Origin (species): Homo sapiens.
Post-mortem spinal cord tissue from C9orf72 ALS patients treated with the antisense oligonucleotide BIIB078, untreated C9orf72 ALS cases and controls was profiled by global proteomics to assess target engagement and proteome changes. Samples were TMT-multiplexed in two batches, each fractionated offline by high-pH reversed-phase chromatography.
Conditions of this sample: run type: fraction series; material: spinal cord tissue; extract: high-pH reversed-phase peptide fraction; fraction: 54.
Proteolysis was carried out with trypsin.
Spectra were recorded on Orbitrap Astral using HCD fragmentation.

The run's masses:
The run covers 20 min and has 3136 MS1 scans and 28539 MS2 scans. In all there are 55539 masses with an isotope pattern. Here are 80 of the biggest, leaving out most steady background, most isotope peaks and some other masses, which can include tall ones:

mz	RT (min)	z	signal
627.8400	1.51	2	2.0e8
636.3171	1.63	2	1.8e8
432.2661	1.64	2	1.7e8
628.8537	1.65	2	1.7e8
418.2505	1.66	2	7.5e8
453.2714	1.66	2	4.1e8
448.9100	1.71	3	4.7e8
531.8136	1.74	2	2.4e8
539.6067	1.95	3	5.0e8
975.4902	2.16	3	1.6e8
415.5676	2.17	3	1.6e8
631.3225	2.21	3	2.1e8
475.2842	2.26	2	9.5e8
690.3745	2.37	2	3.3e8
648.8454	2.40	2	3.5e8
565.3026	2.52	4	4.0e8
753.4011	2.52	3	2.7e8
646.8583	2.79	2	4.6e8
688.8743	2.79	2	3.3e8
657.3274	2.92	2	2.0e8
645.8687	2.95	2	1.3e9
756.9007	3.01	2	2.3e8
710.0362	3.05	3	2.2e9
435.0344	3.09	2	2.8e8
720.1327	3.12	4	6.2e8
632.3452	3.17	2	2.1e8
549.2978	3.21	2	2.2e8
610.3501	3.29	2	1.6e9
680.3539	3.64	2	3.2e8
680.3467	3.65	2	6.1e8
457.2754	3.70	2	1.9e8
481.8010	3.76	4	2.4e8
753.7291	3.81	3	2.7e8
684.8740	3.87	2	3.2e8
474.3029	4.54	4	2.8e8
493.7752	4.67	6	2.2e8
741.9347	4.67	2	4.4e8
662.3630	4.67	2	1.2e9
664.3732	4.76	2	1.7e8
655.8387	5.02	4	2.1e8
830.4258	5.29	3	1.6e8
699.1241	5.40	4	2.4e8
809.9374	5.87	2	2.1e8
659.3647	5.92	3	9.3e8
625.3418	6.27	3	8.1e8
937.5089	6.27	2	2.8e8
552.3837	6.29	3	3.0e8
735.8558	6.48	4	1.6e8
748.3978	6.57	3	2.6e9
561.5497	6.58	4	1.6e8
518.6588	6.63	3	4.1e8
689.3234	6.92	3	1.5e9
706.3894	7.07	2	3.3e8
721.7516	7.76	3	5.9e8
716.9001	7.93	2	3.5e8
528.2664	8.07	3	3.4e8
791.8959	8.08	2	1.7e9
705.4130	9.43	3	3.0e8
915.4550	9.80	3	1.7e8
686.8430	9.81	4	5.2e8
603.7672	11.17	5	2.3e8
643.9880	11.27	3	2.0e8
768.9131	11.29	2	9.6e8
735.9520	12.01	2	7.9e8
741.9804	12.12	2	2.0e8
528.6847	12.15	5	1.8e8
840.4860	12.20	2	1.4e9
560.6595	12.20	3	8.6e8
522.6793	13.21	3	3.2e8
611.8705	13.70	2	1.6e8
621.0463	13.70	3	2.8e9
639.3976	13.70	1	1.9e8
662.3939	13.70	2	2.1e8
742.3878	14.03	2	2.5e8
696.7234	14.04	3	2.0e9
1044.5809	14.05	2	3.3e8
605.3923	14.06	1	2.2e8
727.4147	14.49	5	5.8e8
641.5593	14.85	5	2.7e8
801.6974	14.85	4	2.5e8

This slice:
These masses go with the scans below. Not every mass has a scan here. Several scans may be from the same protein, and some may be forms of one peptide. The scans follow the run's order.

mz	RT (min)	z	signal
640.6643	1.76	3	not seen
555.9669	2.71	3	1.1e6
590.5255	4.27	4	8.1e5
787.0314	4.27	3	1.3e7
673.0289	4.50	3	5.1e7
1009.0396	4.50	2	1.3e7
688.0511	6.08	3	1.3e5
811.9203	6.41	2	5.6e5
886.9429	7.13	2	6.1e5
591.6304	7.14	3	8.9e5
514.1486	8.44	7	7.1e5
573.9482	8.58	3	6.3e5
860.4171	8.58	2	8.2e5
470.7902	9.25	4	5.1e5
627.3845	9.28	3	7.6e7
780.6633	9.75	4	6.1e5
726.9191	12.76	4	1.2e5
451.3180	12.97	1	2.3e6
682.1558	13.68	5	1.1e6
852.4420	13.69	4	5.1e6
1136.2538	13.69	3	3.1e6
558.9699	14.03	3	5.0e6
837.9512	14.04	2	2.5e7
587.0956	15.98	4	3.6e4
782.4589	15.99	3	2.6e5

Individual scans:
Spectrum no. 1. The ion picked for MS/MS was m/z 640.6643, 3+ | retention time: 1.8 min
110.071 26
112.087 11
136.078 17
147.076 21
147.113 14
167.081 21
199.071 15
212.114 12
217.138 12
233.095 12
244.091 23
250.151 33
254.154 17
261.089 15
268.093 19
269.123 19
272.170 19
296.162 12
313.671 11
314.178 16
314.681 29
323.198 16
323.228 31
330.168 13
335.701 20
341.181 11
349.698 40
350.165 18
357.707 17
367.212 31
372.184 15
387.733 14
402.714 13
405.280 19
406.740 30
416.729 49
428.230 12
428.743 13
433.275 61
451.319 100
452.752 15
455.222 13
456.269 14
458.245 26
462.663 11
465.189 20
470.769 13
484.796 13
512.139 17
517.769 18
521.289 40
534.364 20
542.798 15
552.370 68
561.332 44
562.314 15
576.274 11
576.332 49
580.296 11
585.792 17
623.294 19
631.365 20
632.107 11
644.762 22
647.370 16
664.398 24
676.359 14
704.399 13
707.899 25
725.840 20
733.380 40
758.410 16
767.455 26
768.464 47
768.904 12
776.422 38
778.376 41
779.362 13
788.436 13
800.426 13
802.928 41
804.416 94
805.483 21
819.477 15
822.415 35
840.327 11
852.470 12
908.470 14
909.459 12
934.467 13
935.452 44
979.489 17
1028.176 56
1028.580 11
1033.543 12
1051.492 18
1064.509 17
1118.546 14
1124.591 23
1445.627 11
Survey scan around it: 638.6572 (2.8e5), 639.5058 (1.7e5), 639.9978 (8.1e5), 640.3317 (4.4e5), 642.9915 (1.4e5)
Interpreted peaks:
- 451.319: y1
- 804.416: b5
- 552.370: y2
- 433.275: b1
- 768.464: y4 iso1
- 561.332: b2
- 935.452: b6
- 733.380: b4
- 776.422: a5
- 767.455: y4
- 244.091: internal DGA
- 534.364: y2-H2O
- 405.280: a1
- 1064.509: b7
- 676.359: b3
Matches:
- (tmtpro)-QQDGAMESSQTK(tmtpro) with an M+2 precursor - very high
From: Plasma membrane calcium-transporting ATPase 3 (ATP2B3, Q16720)

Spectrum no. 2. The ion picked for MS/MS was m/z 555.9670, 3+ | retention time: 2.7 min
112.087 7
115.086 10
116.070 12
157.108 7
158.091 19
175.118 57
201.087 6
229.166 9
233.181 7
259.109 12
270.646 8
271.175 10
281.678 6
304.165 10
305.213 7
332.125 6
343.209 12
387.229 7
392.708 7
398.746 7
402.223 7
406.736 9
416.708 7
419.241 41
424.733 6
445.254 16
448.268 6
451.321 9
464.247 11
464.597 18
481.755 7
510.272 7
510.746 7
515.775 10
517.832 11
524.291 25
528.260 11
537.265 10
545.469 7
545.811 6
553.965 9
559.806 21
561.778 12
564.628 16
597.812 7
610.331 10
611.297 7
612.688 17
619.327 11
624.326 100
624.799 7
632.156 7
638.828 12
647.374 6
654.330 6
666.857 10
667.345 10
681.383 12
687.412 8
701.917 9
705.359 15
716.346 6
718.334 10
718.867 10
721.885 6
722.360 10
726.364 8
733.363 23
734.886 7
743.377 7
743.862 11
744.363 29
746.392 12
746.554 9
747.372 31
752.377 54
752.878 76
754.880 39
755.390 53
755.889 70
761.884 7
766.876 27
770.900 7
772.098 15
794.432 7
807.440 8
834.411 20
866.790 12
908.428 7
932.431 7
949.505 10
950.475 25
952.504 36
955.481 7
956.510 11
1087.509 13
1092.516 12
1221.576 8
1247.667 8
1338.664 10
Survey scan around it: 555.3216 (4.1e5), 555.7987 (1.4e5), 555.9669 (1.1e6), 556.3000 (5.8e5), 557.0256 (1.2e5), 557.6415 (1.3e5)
Interpreted peaks:
- 624.326: b8(2+)
- 175.118: y1
- 419.241: y3
- 524.291: b6(2+)
- 733.363: y6
- 559.806: b7(2+)
- 834.411: y7
- 158.091: y1-NH3
- 746.392: b10(2+)
- 1092.516: y9
- 619.327: y5
- 271.175: y2-NH3
- 515.775: b6-NH3(2+)
- 1247.667: b8
- 112.087: R-NH3 immonium
- 624.799: y10(2+)
- 402.223: y3-NH3
- 305.213: tag ion
- 157.108: y1-H2O
- 332.125: internal AEM
- 716.346: y6-NH3
Matches:
- (tmtpro)-LREETNAEMLR - very high
From: GRAM domain-containing protein 4 (GRAMD4, Q6IC98)

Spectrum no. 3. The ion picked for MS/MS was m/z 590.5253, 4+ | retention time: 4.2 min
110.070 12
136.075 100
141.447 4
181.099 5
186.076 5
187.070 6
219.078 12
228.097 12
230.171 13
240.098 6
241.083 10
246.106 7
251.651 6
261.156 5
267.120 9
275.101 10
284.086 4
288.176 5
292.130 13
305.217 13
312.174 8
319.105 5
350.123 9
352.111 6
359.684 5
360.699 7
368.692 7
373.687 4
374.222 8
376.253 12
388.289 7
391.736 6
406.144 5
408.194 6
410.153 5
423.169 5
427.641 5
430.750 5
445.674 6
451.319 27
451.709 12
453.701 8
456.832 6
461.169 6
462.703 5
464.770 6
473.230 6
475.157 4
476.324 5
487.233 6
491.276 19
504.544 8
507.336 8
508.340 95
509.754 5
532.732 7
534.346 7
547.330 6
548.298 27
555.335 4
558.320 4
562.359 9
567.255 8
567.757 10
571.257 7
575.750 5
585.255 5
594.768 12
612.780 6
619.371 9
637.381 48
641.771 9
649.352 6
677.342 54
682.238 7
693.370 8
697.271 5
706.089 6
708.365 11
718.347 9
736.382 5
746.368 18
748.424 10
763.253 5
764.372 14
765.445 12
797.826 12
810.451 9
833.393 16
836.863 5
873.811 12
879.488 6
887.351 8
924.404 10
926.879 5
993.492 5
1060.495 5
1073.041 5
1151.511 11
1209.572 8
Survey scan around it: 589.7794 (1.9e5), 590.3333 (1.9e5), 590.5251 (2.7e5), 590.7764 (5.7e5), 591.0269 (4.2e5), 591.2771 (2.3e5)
Interpreted peaks:
- 136.075: Y immonium
- 508.340: y2
- 677.342: b4
- 637.381: y3
- 548.298: b3
- 451.319: y1
- 491.276: b2
- 746.368: b5-H2O
- 764.372: b5
- 292.130: internal YQ
- 765.445: y4
- 376.253: b1
- 219.078: internal SM
- 228.097: internal SAS-H2O
- 924.404: b6
- 718.347: y10(2+)
- 619.371: y3-H2O
- 453.701: y13(4+)
- 374.222: y4-H2O(2+)
- 246.106: internal SAS
- 187.070: internal GE
- 319.105: internal C(cam)SA
- 736.382: a5
- 423.169: internal MYQ
Matches:
- (tmtpro)-ADGESC(cam)SASMMYQEGK(tmtpro) - very high
From: Antithrombin-III (SERPINC1, P01008)

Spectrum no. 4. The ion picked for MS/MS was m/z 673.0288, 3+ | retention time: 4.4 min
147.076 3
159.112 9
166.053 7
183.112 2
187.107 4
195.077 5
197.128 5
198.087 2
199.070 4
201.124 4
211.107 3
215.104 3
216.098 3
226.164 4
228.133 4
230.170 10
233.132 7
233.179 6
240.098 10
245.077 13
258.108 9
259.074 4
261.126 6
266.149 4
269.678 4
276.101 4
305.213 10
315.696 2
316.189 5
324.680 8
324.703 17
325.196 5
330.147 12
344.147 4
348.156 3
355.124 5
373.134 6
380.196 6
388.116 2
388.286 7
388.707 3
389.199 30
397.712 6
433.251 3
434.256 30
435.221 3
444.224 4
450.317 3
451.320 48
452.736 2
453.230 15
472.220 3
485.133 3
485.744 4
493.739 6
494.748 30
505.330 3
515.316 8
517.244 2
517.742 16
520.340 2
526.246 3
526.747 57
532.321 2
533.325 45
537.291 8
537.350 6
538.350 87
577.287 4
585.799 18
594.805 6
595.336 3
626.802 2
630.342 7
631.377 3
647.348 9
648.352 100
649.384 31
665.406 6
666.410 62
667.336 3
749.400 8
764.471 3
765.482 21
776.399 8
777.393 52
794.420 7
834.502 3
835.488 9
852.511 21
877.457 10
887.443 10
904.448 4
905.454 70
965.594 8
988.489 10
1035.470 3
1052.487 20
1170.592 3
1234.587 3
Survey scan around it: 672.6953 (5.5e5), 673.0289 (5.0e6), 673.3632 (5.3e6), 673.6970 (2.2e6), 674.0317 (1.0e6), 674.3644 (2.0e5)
Interpreted peaks:
- 648.352: b3
- 538.350: y2
- 905.454: b5
- 666.410: y3
- 777.393: b4
- 451.320: y1
- 533.325: b2
- 649.384: y3-NH3
- 434.256: b1
- 765.482: y4
- 852.511: y5
- 1052.487: b6
- 324.703: y3-H2O(2+)
- 245.077: internal DE
- 330.147: internal M(ox)LS-H2O
- 887.443: b5-H2O
- 240.098: internal EQ-H2O
- 877.457: a5
- 988.489: b6-CH4SO
- 305.213: tag ion
- 835.488: y5-NH3
- 159.112: internal SV-CO
- 258.108: internal EQ
- 965.594: y6
- 515.316: b2-H2O
- 749.400: a4
- 630.342: b3-H2O
- 233.132: internal M(ox)L-CO
- 373.134: internal DEQ
- 261.126: internal M(ox)L
- 325.196: y3-NH3(2+)
- 355.124: internal DEQ-H2O
- 226.164: y1(2+)
- 276.101: internal QM(ox)
- 344.147: internal VDE
- 228.133: internal VQ
- 201.124: internal LS
- 187.107: internal SV
- 269.678: y2(2+)
- 1035.470: b6-NH3
- 505.330: a2
- 215.104: internal VD
- 1234.587: b8-H2O
- 216.098: internal QS
- 348.156: internal M(ox)LS
- 834.502: y5-H2O
- 183.112: internal LS-H2O
- 198.087: internal QS-H2O
- 520.340: y2-H2O
Matches:
- (tmtpro)-EVDEQM(ox)LSVQSK(tmtpro) - very high
From: Tubulin beta-4A chain (TUBB4A, P04350)

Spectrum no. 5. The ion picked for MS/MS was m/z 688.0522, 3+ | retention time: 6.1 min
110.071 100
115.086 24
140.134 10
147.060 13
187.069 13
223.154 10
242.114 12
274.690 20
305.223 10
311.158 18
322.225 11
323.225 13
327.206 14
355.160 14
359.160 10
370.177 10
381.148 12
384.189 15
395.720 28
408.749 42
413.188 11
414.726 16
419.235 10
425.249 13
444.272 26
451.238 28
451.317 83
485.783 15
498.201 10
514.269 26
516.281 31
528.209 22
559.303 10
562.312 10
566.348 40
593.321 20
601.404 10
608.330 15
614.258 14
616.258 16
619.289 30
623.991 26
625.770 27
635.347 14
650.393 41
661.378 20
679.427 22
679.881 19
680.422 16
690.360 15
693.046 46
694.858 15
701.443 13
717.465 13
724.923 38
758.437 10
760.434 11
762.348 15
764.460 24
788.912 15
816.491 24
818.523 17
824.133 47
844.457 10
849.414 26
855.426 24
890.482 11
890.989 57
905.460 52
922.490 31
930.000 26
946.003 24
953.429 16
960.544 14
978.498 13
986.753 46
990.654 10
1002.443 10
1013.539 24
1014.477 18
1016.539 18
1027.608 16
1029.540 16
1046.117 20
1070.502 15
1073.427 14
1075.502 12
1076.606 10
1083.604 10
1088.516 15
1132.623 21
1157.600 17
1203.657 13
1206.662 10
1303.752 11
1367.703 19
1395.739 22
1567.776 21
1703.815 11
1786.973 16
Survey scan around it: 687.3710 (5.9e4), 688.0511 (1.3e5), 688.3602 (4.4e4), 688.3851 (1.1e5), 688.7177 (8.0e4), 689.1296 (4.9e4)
Interpreted peaks:
- 110.071: H immonium
- 451.317: y1
- 905.460: b6
- 408.749: y4(2+)
- 566.348: y2
- 444.272: y5(2+)
- 816.491: y4
- 679.427: y3
- 661.378: b4
- 1157.600: b8-NH3
- 562.312: b3
Matches:
- (tmtpro)-GAEVEDLRAHIDK(tmtpro) with an M+1 precursor - high
From: Kinesin-like protein KIF1C (KIF1C, O43896)

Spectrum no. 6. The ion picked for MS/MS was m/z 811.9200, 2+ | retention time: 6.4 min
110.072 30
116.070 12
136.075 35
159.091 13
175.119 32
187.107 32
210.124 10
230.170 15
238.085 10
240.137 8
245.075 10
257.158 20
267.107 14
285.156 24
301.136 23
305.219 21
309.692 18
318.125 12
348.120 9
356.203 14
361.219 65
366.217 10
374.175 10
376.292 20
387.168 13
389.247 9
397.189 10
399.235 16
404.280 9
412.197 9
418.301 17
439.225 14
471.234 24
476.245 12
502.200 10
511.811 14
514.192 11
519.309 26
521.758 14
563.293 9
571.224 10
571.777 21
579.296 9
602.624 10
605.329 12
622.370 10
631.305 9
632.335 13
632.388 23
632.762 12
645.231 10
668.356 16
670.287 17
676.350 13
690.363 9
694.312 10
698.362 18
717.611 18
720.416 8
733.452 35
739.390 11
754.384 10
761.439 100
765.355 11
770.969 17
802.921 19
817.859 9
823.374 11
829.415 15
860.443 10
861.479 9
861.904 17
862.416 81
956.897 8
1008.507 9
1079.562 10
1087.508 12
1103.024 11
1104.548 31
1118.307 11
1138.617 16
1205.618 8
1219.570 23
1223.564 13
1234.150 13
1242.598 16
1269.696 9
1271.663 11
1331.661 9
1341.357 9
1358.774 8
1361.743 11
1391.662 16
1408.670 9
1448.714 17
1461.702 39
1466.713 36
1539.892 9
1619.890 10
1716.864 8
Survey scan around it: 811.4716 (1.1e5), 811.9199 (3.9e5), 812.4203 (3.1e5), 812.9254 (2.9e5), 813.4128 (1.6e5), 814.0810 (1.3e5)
Interpreted peaks:
- 761.439: b4
- 862.416: y8
- 361.219: y3
- 175.119: y1
- 1104.548: y10
- 519.309: b2
- 632.388: b3
- 1219.570: y11
- 376.292: a1
- 257.158: y2-NH3
- 802.921: precursor-H2O(2+)
- 1448.714: b11
- 387.168: internal PGTM
- 476.245: y4
- 1087.508: y10-NH3
- 765.355: y7
- 374.175: y7-H2O(2+)
- 1331.661: b10-H2O
- 348.120: internal TMD
- 404.280: b1
Matches:
- (tmtpro)-VDLEPGTMDSVR - very high
From: Tubulin beta-4A chain (TUBB4A, P04350) (or a close relative)

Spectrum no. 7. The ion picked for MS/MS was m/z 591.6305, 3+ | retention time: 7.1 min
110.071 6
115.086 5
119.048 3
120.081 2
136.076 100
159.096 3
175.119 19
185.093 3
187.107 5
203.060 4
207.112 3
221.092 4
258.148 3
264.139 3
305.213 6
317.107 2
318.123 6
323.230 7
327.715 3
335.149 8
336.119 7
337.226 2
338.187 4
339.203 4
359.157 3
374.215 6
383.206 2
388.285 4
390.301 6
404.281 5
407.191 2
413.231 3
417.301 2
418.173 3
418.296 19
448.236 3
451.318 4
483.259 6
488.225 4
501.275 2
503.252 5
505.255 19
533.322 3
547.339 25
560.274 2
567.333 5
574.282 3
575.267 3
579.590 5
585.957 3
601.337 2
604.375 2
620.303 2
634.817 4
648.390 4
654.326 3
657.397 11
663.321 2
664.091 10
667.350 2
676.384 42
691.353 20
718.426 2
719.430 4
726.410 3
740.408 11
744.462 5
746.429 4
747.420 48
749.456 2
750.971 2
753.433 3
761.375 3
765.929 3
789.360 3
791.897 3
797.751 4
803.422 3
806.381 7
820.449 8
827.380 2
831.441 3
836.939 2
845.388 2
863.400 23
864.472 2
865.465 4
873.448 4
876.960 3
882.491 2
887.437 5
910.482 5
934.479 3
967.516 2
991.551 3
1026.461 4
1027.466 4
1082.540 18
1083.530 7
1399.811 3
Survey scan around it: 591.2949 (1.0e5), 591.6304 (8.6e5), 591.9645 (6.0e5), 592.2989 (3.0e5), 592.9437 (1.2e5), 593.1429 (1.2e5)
Interpreted peaks:
- 136.076: Y immonium
- 747.420: b4
- 676.384: b3
- 547.339: b2
- 863.400: y8
- 691.353: y6
- 418.296: b1
- 175.119: y1
- 505.255: y4
- 1082.540: b7
- 335.149: y2
- 806.381: y7
- 336.119: internal YGD
- 390.301: a1
- 318.123: y2-NH3
- 305.213: tag ion
- 187.107: internal VS
- 910.482: b5
- 1027.466: y9 iso1
- 648.390: a3
- 1026.461: y9
- 719.430: a4
- 221.092: internal YG
- 488.225: y4-NH3
- 359.157: internal GDVS
- 448.236: y3
- 789.360: y7-NH3
- 585.957: precursor-NH3(3+)
- 418.173: internal SGLC(cam)
- 575.267: y5-NH3
- 574.282: y5-H2O
- 882.491: a5
- 845.388: y8-H2O
- 967.516: b6
Matches:
- (tmtpro)-IEEAYGDVSGLC(cam)R - very high
From: Plasma membrane calcium-transporting ATPase 3 (ATP2B3, Q16720)

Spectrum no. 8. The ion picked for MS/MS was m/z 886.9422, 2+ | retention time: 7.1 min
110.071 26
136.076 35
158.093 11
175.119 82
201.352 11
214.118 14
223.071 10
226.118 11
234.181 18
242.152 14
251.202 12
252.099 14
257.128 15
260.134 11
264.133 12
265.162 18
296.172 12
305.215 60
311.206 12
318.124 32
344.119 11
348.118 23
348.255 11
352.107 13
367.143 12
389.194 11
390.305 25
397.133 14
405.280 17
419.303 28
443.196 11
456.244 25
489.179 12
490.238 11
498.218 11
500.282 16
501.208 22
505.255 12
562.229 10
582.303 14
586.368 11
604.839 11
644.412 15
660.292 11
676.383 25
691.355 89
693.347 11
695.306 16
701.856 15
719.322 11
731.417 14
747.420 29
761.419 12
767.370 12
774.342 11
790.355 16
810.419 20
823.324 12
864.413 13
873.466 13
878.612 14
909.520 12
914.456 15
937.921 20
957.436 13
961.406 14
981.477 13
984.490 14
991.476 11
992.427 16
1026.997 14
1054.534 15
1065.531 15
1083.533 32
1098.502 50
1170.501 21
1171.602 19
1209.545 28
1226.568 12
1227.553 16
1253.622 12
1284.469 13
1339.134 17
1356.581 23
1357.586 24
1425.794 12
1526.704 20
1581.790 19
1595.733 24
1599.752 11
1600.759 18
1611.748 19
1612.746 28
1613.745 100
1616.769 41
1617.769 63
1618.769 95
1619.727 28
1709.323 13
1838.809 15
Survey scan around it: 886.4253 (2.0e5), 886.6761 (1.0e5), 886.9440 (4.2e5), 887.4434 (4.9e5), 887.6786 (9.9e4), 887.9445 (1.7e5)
The same neutral mass as scan 7, in a different charge state and at about the same time. Shared peaks include scan 7's b3, b4, y1, y4 and y6.
Interpreted peaks:
- 691.355: y6
- 175.119: y1
- 305.215: tag ion
- 136.076: Y immonium
- 318.124: y2-NH3
- 747.420: b4
- 676.383: b3
- 390.305: a1
- 505.255: y4
- 158.093: y1-NH3
Matches:
- (tmtpro)-IEEAYGDVSGLC(cam)R - very high
From: Plasma membrane calcium-transporting ATPase 3 (ATP2B3, Q16720)

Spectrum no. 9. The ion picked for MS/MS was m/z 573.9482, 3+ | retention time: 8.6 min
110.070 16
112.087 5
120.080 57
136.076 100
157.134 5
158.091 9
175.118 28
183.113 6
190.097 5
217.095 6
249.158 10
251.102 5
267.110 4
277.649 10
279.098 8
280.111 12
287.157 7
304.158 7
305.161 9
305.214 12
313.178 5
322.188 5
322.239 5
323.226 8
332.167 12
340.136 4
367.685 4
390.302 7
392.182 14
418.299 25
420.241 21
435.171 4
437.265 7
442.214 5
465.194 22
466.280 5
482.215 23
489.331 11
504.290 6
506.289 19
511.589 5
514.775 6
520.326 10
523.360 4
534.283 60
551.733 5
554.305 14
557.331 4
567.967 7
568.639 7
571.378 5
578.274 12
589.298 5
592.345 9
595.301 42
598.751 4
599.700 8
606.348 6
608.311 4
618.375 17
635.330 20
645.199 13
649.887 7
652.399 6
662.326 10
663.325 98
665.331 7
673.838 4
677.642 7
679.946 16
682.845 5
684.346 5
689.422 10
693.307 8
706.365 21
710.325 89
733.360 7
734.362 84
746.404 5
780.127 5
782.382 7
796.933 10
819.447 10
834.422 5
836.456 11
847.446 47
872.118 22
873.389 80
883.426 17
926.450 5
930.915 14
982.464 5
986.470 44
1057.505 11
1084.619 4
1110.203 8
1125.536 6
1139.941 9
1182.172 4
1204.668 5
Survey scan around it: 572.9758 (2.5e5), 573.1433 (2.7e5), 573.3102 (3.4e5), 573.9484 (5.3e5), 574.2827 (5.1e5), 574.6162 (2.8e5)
Interpreted peaks:
- 136.076: Y immonium
- 663.325: b3
- 710.325: y5
- 734.362: b4
- 873.389: y6
- 534.283: b2
- 120.080: F immonium
- 847.446: b5
- 986.470: y7
- 595.301: y4
- 175.118: y1
- 482.215: y3
- 465.194: y3-NH3
- 420.241: b1
- 706.365: a4
- 635.330: a3
- 506.289: a2
- 392.182: internal LYD
- 305.214: tag ion
- 578.274: y4-NH3
- 1057.505: y8
- 819.447: a5
- 158.091: y1-NH3
- 305.161: y2-NH3
- 279.098: internal YD
- 693.307: y5-NH3
- 1125.536: b7
- 112.087: R-NH3 immonium
- 322.188: y2
- 251.102: internal YD-CO
Matches:
- (tmtpro)-DNEALYDIC(cam)FR - very high
From: Tubulin beta-4A chain (TUBB4A, P04350) (or a close relative)

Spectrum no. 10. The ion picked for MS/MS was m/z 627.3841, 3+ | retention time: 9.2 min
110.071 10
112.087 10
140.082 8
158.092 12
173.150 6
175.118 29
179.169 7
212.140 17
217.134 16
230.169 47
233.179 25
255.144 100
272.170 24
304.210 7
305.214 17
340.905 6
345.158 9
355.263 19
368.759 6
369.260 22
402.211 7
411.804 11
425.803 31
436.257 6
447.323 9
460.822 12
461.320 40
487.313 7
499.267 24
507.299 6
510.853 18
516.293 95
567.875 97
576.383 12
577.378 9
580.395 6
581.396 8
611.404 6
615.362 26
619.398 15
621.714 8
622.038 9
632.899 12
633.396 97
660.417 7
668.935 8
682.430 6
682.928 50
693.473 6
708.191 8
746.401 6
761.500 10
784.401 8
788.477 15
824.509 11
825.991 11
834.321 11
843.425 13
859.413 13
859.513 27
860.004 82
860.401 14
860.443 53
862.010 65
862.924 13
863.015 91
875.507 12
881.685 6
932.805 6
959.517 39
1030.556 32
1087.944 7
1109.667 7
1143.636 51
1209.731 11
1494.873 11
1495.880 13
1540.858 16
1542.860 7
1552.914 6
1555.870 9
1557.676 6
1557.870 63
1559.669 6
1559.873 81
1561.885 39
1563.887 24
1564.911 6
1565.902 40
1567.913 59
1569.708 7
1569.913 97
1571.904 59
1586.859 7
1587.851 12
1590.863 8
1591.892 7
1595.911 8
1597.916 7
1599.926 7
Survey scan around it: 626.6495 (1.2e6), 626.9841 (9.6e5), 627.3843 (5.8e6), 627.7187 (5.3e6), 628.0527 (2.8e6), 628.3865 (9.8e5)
Interpreted peaks:
- 255.144: y2-NH3
- 567.875: b5(2+)
- 633.396: b6(2+)
- 516.293: y4
- 860.443: y7
- 1143.636: y10
- 682.928: b7(2+)
- 461.320: b3(2+)
- 959.517: y8
- 1030.556: y9
- 425.803: b2(2+)
- 175.118: y1
- 615.362: y5
- 272.170: y2
- 499.267: y4-NH3
- 369.260: b1(2+)
- 510.853: b4(2+)
- 305.214: tag ion
- 843.425: y7-NH3
- 158.092: y1-NH3
- 112.087: R-NH3 immonium
- 345.158: internal VNM
- 621.714: precursor-NH3(3+)
- 402.211: y3-NH3
- 746.401: y6
Matches:
- (tmtpro)-K(tmtpro)LAVNMVPFPR - very high
From: Tubulin beta-4A chain (TUBB4A, P04350) (or a close relative)

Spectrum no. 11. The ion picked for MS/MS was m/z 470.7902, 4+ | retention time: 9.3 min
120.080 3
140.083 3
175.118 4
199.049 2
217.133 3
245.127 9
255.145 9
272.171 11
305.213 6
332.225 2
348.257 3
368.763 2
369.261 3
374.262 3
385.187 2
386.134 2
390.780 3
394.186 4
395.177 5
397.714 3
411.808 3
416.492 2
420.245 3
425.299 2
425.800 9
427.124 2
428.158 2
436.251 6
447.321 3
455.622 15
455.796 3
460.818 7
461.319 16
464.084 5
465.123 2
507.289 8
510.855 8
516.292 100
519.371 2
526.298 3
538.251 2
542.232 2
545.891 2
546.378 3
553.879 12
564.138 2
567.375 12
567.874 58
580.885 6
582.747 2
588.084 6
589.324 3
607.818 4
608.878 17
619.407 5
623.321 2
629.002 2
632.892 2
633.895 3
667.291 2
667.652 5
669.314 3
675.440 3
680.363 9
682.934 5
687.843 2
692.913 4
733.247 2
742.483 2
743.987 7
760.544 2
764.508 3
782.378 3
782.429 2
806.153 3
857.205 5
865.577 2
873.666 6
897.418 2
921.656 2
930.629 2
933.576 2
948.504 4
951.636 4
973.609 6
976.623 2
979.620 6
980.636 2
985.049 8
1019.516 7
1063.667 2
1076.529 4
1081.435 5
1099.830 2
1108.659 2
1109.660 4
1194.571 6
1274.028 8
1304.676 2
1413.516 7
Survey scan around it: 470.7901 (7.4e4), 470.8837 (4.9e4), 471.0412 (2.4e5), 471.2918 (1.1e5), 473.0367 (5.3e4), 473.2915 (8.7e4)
Same neutral mass as scan 10, in a different charge state and at about the same time. The peaks in common include that scan's b2(2+), b3(2+), b4(2+), b5(2+), b7(2+), y1, y2 and y4.
Interpreted peaks:
- 516.292: y4
- 567.874: b5(2+)
- 461.319: b3(2+)
- 272.171: y2
- 255.145: y2-NH3
- 425.800: b2(2+)
- 510.855: b4(2+)
- 305.213: tag ion
- 682.934: b7(2+)
- 175.118: y1
- 369.261: b1(2+)
- 120.080: F immonium
Matches:
- (tmtpro)-K(tmtpro)LAVNMVPFPR - very high
From: Tubulin beta-4A chain (TUBB4A, P04350) (or a close relative)

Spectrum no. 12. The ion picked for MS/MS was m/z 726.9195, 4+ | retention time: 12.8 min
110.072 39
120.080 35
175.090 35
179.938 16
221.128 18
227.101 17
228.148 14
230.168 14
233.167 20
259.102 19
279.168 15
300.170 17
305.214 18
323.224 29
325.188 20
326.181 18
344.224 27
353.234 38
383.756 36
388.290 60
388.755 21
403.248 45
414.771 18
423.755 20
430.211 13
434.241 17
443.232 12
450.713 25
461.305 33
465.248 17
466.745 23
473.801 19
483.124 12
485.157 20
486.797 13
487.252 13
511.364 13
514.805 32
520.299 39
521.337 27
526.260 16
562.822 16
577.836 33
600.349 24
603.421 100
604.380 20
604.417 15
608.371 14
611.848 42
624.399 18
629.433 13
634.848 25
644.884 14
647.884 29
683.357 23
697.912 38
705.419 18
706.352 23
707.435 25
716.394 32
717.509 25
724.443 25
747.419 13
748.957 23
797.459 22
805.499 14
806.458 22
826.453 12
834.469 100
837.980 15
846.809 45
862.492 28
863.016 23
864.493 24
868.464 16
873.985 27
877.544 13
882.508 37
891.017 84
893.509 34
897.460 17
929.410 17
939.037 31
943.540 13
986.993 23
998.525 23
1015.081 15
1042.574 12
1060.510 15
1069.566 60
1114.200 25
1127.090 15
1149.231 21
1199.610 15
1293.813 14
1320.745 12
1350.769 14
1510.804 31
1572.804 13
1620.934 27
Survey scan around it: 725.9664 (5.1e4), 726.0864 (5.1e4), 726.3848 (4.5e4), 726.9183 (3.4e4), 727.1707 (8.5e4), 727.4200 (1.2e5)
Interpreted peaks:
- 834.469: b14(2+)
- 603.421: b3
- 891.017: b15(2+)
- 403.248: b5(2+)
- 882.508: y13-NH3(2+)
- 120.080: F immonium
- 647.884: b10(2+)
- 748.957: y10(2+)
- 797.459: y11-NH3(2+)
- 705.419: y9(2+)
- 562.822: b8(2+)
- 1015.081: y15(2+)
- 805.499: b5
Matches:
- GLK(tmtpro)MAATFIGNSTAIQELFK(tmtpro)R - low
From: Tubulin beta-4A chain (TUBB4A, P04350), if the peptide is right

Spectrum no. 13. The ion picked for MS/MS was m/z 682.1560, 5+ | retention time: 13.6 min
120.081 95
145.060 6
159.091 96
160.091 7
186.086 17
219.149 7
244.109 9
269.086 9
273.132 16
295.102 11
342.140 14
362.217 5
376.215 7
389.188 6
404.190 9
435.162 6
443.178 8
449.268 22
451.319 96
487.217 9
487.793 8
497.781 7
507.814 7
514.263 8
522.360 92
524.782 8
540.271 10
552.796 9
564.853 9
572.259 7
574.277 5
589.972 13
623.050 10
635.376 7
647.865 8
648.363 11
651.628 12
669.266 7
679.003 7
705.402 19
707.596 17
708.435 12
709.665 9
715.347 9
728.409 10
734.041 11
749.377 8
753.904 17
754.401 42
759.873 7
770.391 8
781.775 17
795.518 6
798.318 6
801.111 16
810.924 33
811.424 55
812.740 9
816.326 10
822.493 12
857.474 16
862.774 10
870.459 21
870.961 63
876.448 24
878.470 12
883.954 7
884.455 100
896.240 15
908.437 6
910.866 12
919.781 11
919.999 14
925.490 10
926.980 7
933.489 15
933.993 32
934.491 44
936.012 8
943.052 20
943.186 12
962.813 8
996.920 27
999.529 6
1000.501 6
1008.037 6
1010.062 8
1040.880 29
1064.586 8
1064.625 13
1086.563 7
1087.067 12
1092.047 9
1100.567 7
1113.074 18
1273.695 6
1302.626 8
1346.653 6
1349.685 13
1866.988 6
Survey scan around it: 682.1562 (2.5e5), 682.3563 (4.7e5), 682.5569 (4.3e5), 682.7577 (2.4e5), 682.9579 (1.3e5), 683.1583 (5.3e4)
Interpreted peaks:
- 884.455: b13(2+)
- 159.091: W immonium
- 451.319: y1
- 120.081: F immonium
- 522.360: y2
- 811.424: y13-H2O(2+)
- 934.491: b14(2+) iso1
- 810.924: b12(2+)
- 933.993: b14(2+)
- 449.268: b2
- 753.904: b11(2+)
- 186.086: internal GQ
- 878.470: b6
- 708.435: y3
- 822.493: y4
- 648.363: b9(2+) iso1
- 925.490: b14-NH3(2+)
- 552.796: y8-NH3(2+)
- 647.865: b9(2+)
- 1064.586: y7
- 145.060: internal SG
- 1866.988: b14
Matches:
- (tmtpro)-SGPFGQIFRPDNFVFGQSGAGNNWAK(tmtpro) - high
From: Tubulin beta-4A chain (TUBB4A, P04350) (or a close relative)

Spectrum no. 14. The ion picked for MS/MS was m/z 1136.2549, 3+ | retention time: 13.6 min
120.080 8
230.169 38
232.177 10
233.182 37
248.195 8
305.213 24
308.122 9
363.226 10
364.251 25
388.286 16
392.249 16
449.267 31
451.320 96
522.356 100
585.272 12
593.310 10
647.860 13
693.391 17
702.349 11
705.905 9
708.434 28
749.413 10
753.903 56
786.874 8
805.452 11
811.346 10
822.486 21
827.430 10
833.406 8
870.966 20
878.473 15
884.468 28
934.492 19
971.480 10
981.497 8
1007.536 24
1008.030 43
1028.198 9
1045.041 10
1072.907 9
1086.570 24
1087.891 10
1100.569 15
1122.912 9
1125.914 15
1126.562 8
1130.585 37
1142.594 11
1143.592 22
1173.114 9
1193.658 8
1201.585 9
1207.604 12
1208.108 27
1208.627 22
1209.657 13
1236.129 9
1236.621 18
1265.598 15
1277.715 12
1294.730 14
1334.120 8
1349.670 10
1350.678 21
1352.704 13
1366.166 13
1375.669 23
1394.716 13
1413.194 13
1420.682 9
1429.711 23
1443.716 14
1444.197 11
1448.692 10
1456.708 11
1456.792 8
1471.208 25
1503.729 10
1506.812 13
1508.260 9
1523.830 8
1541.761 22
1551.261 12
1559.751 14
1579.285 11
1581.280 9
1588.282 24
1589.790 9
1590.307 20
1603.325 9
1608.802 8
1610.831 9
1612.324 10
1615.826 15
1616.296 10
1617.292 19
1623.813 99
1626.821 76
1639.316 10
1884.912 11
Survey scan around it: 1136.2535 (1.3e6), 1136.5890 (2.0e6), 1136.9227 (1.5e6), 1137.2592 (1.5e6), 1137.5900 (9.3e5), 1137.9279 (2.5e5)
Same neutral mass as scan 13, in a different charge state and at about the same time. The peaks in common include scan 13's b6, b9(2+), b11(2+), b13(2+), y1, y2, y3 and y4.
Interpreted peaks:
- 522.356: y2
- 451.320: y1
- 753.903: b11(2+)
- 1008.030: b15(2+) iso1
- 1130.585: precursor-NH3(3+)
- 449.267: b2
- 884.468: b13(2+)
- 708.434: y3
- 1208.108: b20(2+) iso1
- 364.251: a1
- 1007.536: b15(2+)
- 305.213: tag ion
- 1143.592: b18(2+)
- 1208.627: y9
- 822.486: y4
- 1236.621: b21(2+) iso1
- 693.391: b4
- 392.249: b1
- 878.473: b6
- 1294.730: b9
- 647.860: b9(2+)
- 1506.812: b11
- 1207.604: b20(2+)
- 1277.715: b9-NH3
- 805.452: y4-NH3
- 1508.260: y25(2+)
- 1236.129: b21(2+)
- 120.080: F immonium
- 1126.562: y18-NH3(2+)
Matches:
- (tmtpro)-SGPFGQIFRPDNFVFGQSGAGNNWAK(tmtpro) - very high
From: Tubulin beta-4A chain (TUBB4A, P04350) (or a close relative)

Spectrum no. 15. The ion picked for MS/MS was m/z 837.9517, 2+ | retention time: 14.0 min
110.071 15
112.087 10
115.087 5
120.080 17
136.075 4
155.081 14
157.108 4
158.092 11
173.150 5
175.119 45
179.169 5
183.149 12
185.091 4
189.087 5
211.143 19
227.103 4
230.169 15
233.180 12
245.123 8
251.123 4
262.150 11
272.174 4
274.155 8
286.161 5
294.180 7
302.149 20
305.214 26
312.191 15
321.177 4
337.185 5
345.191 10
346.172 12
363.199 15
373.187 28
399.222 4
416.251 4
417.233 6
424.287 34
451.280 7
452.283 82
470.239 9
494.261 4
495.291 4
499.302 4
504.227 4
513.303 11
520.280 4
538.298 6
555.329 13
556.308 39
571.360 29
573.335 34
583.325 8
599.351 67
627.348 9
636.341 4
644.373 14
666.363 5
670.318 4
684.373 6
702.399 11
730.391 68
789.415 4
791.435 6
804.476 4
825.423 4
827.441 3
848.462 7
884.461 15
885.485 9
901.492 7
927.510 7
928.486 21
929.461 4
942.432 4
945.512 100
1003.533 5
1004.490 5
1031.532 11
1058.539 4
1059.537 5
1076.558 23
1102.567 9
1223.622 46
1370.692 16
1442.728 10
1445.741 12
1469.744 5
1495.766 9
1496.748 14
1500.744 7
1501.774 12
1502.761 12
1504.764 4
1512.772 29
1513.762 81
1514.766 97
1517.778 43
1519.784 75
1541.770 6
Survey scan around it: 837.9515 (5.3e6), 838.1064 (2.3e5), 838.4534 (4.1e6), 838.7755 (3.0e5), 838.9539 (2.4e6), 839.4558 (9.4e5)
Interpreted peaks:
- 945.512: y9
- 452.283: b1
- 730.391: b3
- 599.351: b2
- 1223.622: y11
- 175.119: y1
- 556.308: y5-NH3
- 573.335: y5
- 424.287: a1
- 571.360: a2
- 373.187: internal PGFA
- 305.214: tag ion
- 1076.558: y10
- 928.486: y9-NH3
- 302.149: internal PGF
- 211.143: internal PL
- 120.080: F immonium
- 363.199: y3
- 312.191: internal PLT
- 884.461: b5
- 644.373: y6
- 155.081: internal PG
- 555.329: y5-H2O
- 346.172: y3-NH3
- 183.149: internal PL-CO
- 262.150: y2
- 1031.532: b6
- 702.399: a3
- 158.092: y1-NH3
- 345.191: y3-H2O
- 112.087: R-NH3 immonium
- 470.239: internal PGFAP
- 1102.567: b7
- 627.348: y6-NH3
- 583.325: internal PGFAPL
- 245.123: y2-NH3
- 294.180: internal PLT-H2O
- 927.510: y9-H2O
- 848.462: y8
- 791.435: y7
- 1059.537: y10-NH3
- 1003.533: a6
- 189.087: internal TS
- 399.222: internal PLTS
- 157.108: y1-H2O
- 1058.539: y10-H2O
- 827.441: b4
Matches:
- (tmtpro)-FFMPGFAPLTSR - very high
From: Tubulin beta-4A chain (TUBB4A, P04350) (or a close relative)

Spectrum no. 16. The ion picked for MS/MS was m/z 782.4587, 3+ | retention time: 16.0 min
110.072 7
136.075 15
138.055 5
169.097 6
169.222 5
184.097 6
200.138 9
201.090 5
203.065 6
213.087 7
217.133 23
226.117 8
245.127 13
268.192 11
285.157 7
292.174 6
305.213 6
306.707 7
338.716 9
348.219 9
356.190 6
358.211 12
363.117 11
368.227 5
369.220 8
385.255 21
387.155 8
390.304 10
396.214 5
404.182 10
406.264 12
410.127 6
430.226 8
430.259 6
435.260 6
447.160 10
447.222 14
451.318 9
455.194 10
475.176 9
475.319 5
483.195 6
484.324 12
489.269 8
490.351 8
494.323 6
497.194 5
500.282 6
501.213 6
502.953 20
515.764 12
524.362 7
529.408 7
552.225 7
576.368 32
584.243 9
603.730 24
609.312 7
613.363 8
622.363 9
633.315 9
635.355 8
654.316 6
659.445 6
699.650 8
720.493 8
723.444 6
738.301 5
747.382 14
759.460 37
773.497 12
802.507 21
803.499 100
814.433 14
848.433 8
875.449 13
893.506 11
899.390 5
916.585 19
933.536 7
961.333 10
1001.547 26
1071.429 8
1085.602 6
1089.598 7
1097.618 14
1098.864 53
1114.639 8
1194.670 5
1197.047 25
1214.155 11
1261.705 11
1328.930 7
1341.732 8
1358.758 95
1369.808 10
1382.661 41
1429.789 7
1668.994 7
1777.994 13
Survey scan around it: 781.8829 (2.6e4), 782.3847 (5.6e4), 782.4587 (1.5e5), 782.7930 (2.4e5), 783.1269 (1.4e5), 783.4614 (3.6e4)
Interpreted peaks:
- 803.499: b5
- 1358.758: y11
- 759.460: y6
- 576.368: b3
- 1001.547: y8
- 385.255: y3
- 916.585: b6
- 747.382: internal PFINQF
- 1097.618: y9-NH3
- 406.264: b1
- 358.211: internal PFI
- 484.324: y4
- 1261.705: y10
- 1114.639: y9
- 1341.732: y11-NH3
- 285.157: internal GLN
- 1429.789: y12
- 305.213: tag ion
- 356.190: internal INQ
- 368.227: y3-NH3
Matches:
- (tmtpro)-TLGLNIAPFINQFQVPIR - very high
From: Protein arginine N-methyltransferase 9 (PRMT9, Q6P2P2)

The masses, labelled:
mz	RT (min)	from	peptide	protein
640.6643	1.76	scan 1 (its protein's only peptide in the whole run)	(tmtpro)-QQDGAMESSQTK(tmtpro) with an M+2 precursor	ATP2B3 (rests on one peptide)
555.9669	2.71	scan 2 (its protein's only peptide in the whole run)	(tmtpro)-LREETNAEMLR	GRAMD4 (rests on one peptide)
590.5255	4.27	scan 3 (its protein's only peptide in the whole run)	(tmtpro)-ADGESC(cam)SASMMYQEGK(tmtpro)	SERPINC1 (rests on one peptide)
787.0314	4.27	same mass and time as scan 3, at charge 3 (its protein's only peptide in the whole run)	(tmtpro)-ADGESC(cam)SASMMYQEGK(tmtpro)	SERPINC1 (rests on one peptide)
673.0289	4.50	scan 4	(tmtpro)-EVDEQM(ox)LSVQSK(tmtpro)	TUBB4A
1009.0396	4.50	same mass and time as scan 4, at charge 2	(tmtpro)-EVDEQM(ox)LSVQSK(tmtpro)	TUBB4A
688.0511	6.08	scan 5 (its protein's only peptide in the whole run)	(tmtpro)-GAEVEDLRAHIDK(tmtpro) with an M+1 precursor	KIF1C (rests on one peptide)
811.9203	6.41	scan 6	(tmtpro)-VDLEPGTMDSVR	TUBB4A (or a close relative)
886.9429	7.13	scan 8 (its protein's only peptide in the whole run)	(tmtpro)-IEEAYGDVSGLC(cam)R	ATP2B3 (rests on one peptide)
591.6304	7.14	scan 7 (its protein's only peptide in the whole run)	(tmtpro)-IEEAYGDVSGLC(cam)R	ATP2B3 (rests on one peptide)
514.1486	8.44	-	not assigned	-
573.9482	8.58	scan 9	(tmtpro)-DNEALYDIC(cam)FR	TUBB4A (or a close relative)
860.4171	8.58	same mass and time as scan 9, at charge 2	(tmtpro)-DNEALYDIC(cam)FR	TUBB4A (or a close relative)
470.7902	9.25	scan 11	(tmtpro)-K(tmtpro)LAVNMVPFPR	TUBB4A (or a close relative)
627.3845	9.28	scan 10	(tmtpro)-K(tmtpro)LAVNMVPFPR	TUBB4A (or a close relative)
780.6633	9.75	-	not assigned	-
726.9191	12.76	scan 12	GLK(tmtpro)MAATFIGNSTAIQELFK(tmtpro)R (only a guess)	TUBB4A, if the peptide is right
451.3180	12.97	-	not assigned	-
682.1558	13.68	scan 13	(tmtpro)-SGPFGQIFRPDNFVFGQSGAGNNWAK(tmtpro)	TUBB4A (or a close relative)
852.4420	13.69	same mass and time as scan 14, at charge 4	(tmtpro)-SGPFGQIFRPDNFVFGQSGAGNNWAK(tmtpro)	TUBB4A (or a close relative)
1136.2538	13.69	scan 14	(tmtpro)-SGPFGQIFRPDNFVFGQSGAGNNWAK(tmtpro)	TUBB4A (or a close relative)
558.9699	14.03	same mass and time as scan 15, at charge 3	(tmtpro)-FFMPGFAPLTSR	TUBB4A (or a close relative)
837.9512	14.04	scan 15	(tmtpro)-FFMPGFAPLTSR	TUBB4A (or a close relative)
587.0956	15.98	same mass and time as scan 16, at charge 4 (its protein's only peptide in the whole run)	(tmtpro)-TLGLNIAPFINQFQVPIR	PRMT9 (rests on one peptide)
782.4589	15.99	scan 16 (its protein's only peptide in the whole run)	(tmtpro)-TLGLNIAPFINQFQVPIR	PRMT9 (rests on one peptide)

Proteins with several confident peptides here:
- Scans 1, 7 and 8: 2 peptides of Plasma membrane calcium-transporting ATPase 3 (ATP2B3, Q16720). These scans cover residues 49-61 and 308-319 of its 1220 residues.
- Scans 4, 6, 9, 10, 11, 13, 14 and 15: 6 peptides of Tubulin beta-4A chain (TUBB4A, P04350). These scans cover residues 66-103, 203-213, 252-262, 265-276 and 325-336 of its 444 residues. 5 of the peptides could also come from a close relative. Scan 12 may belong here too.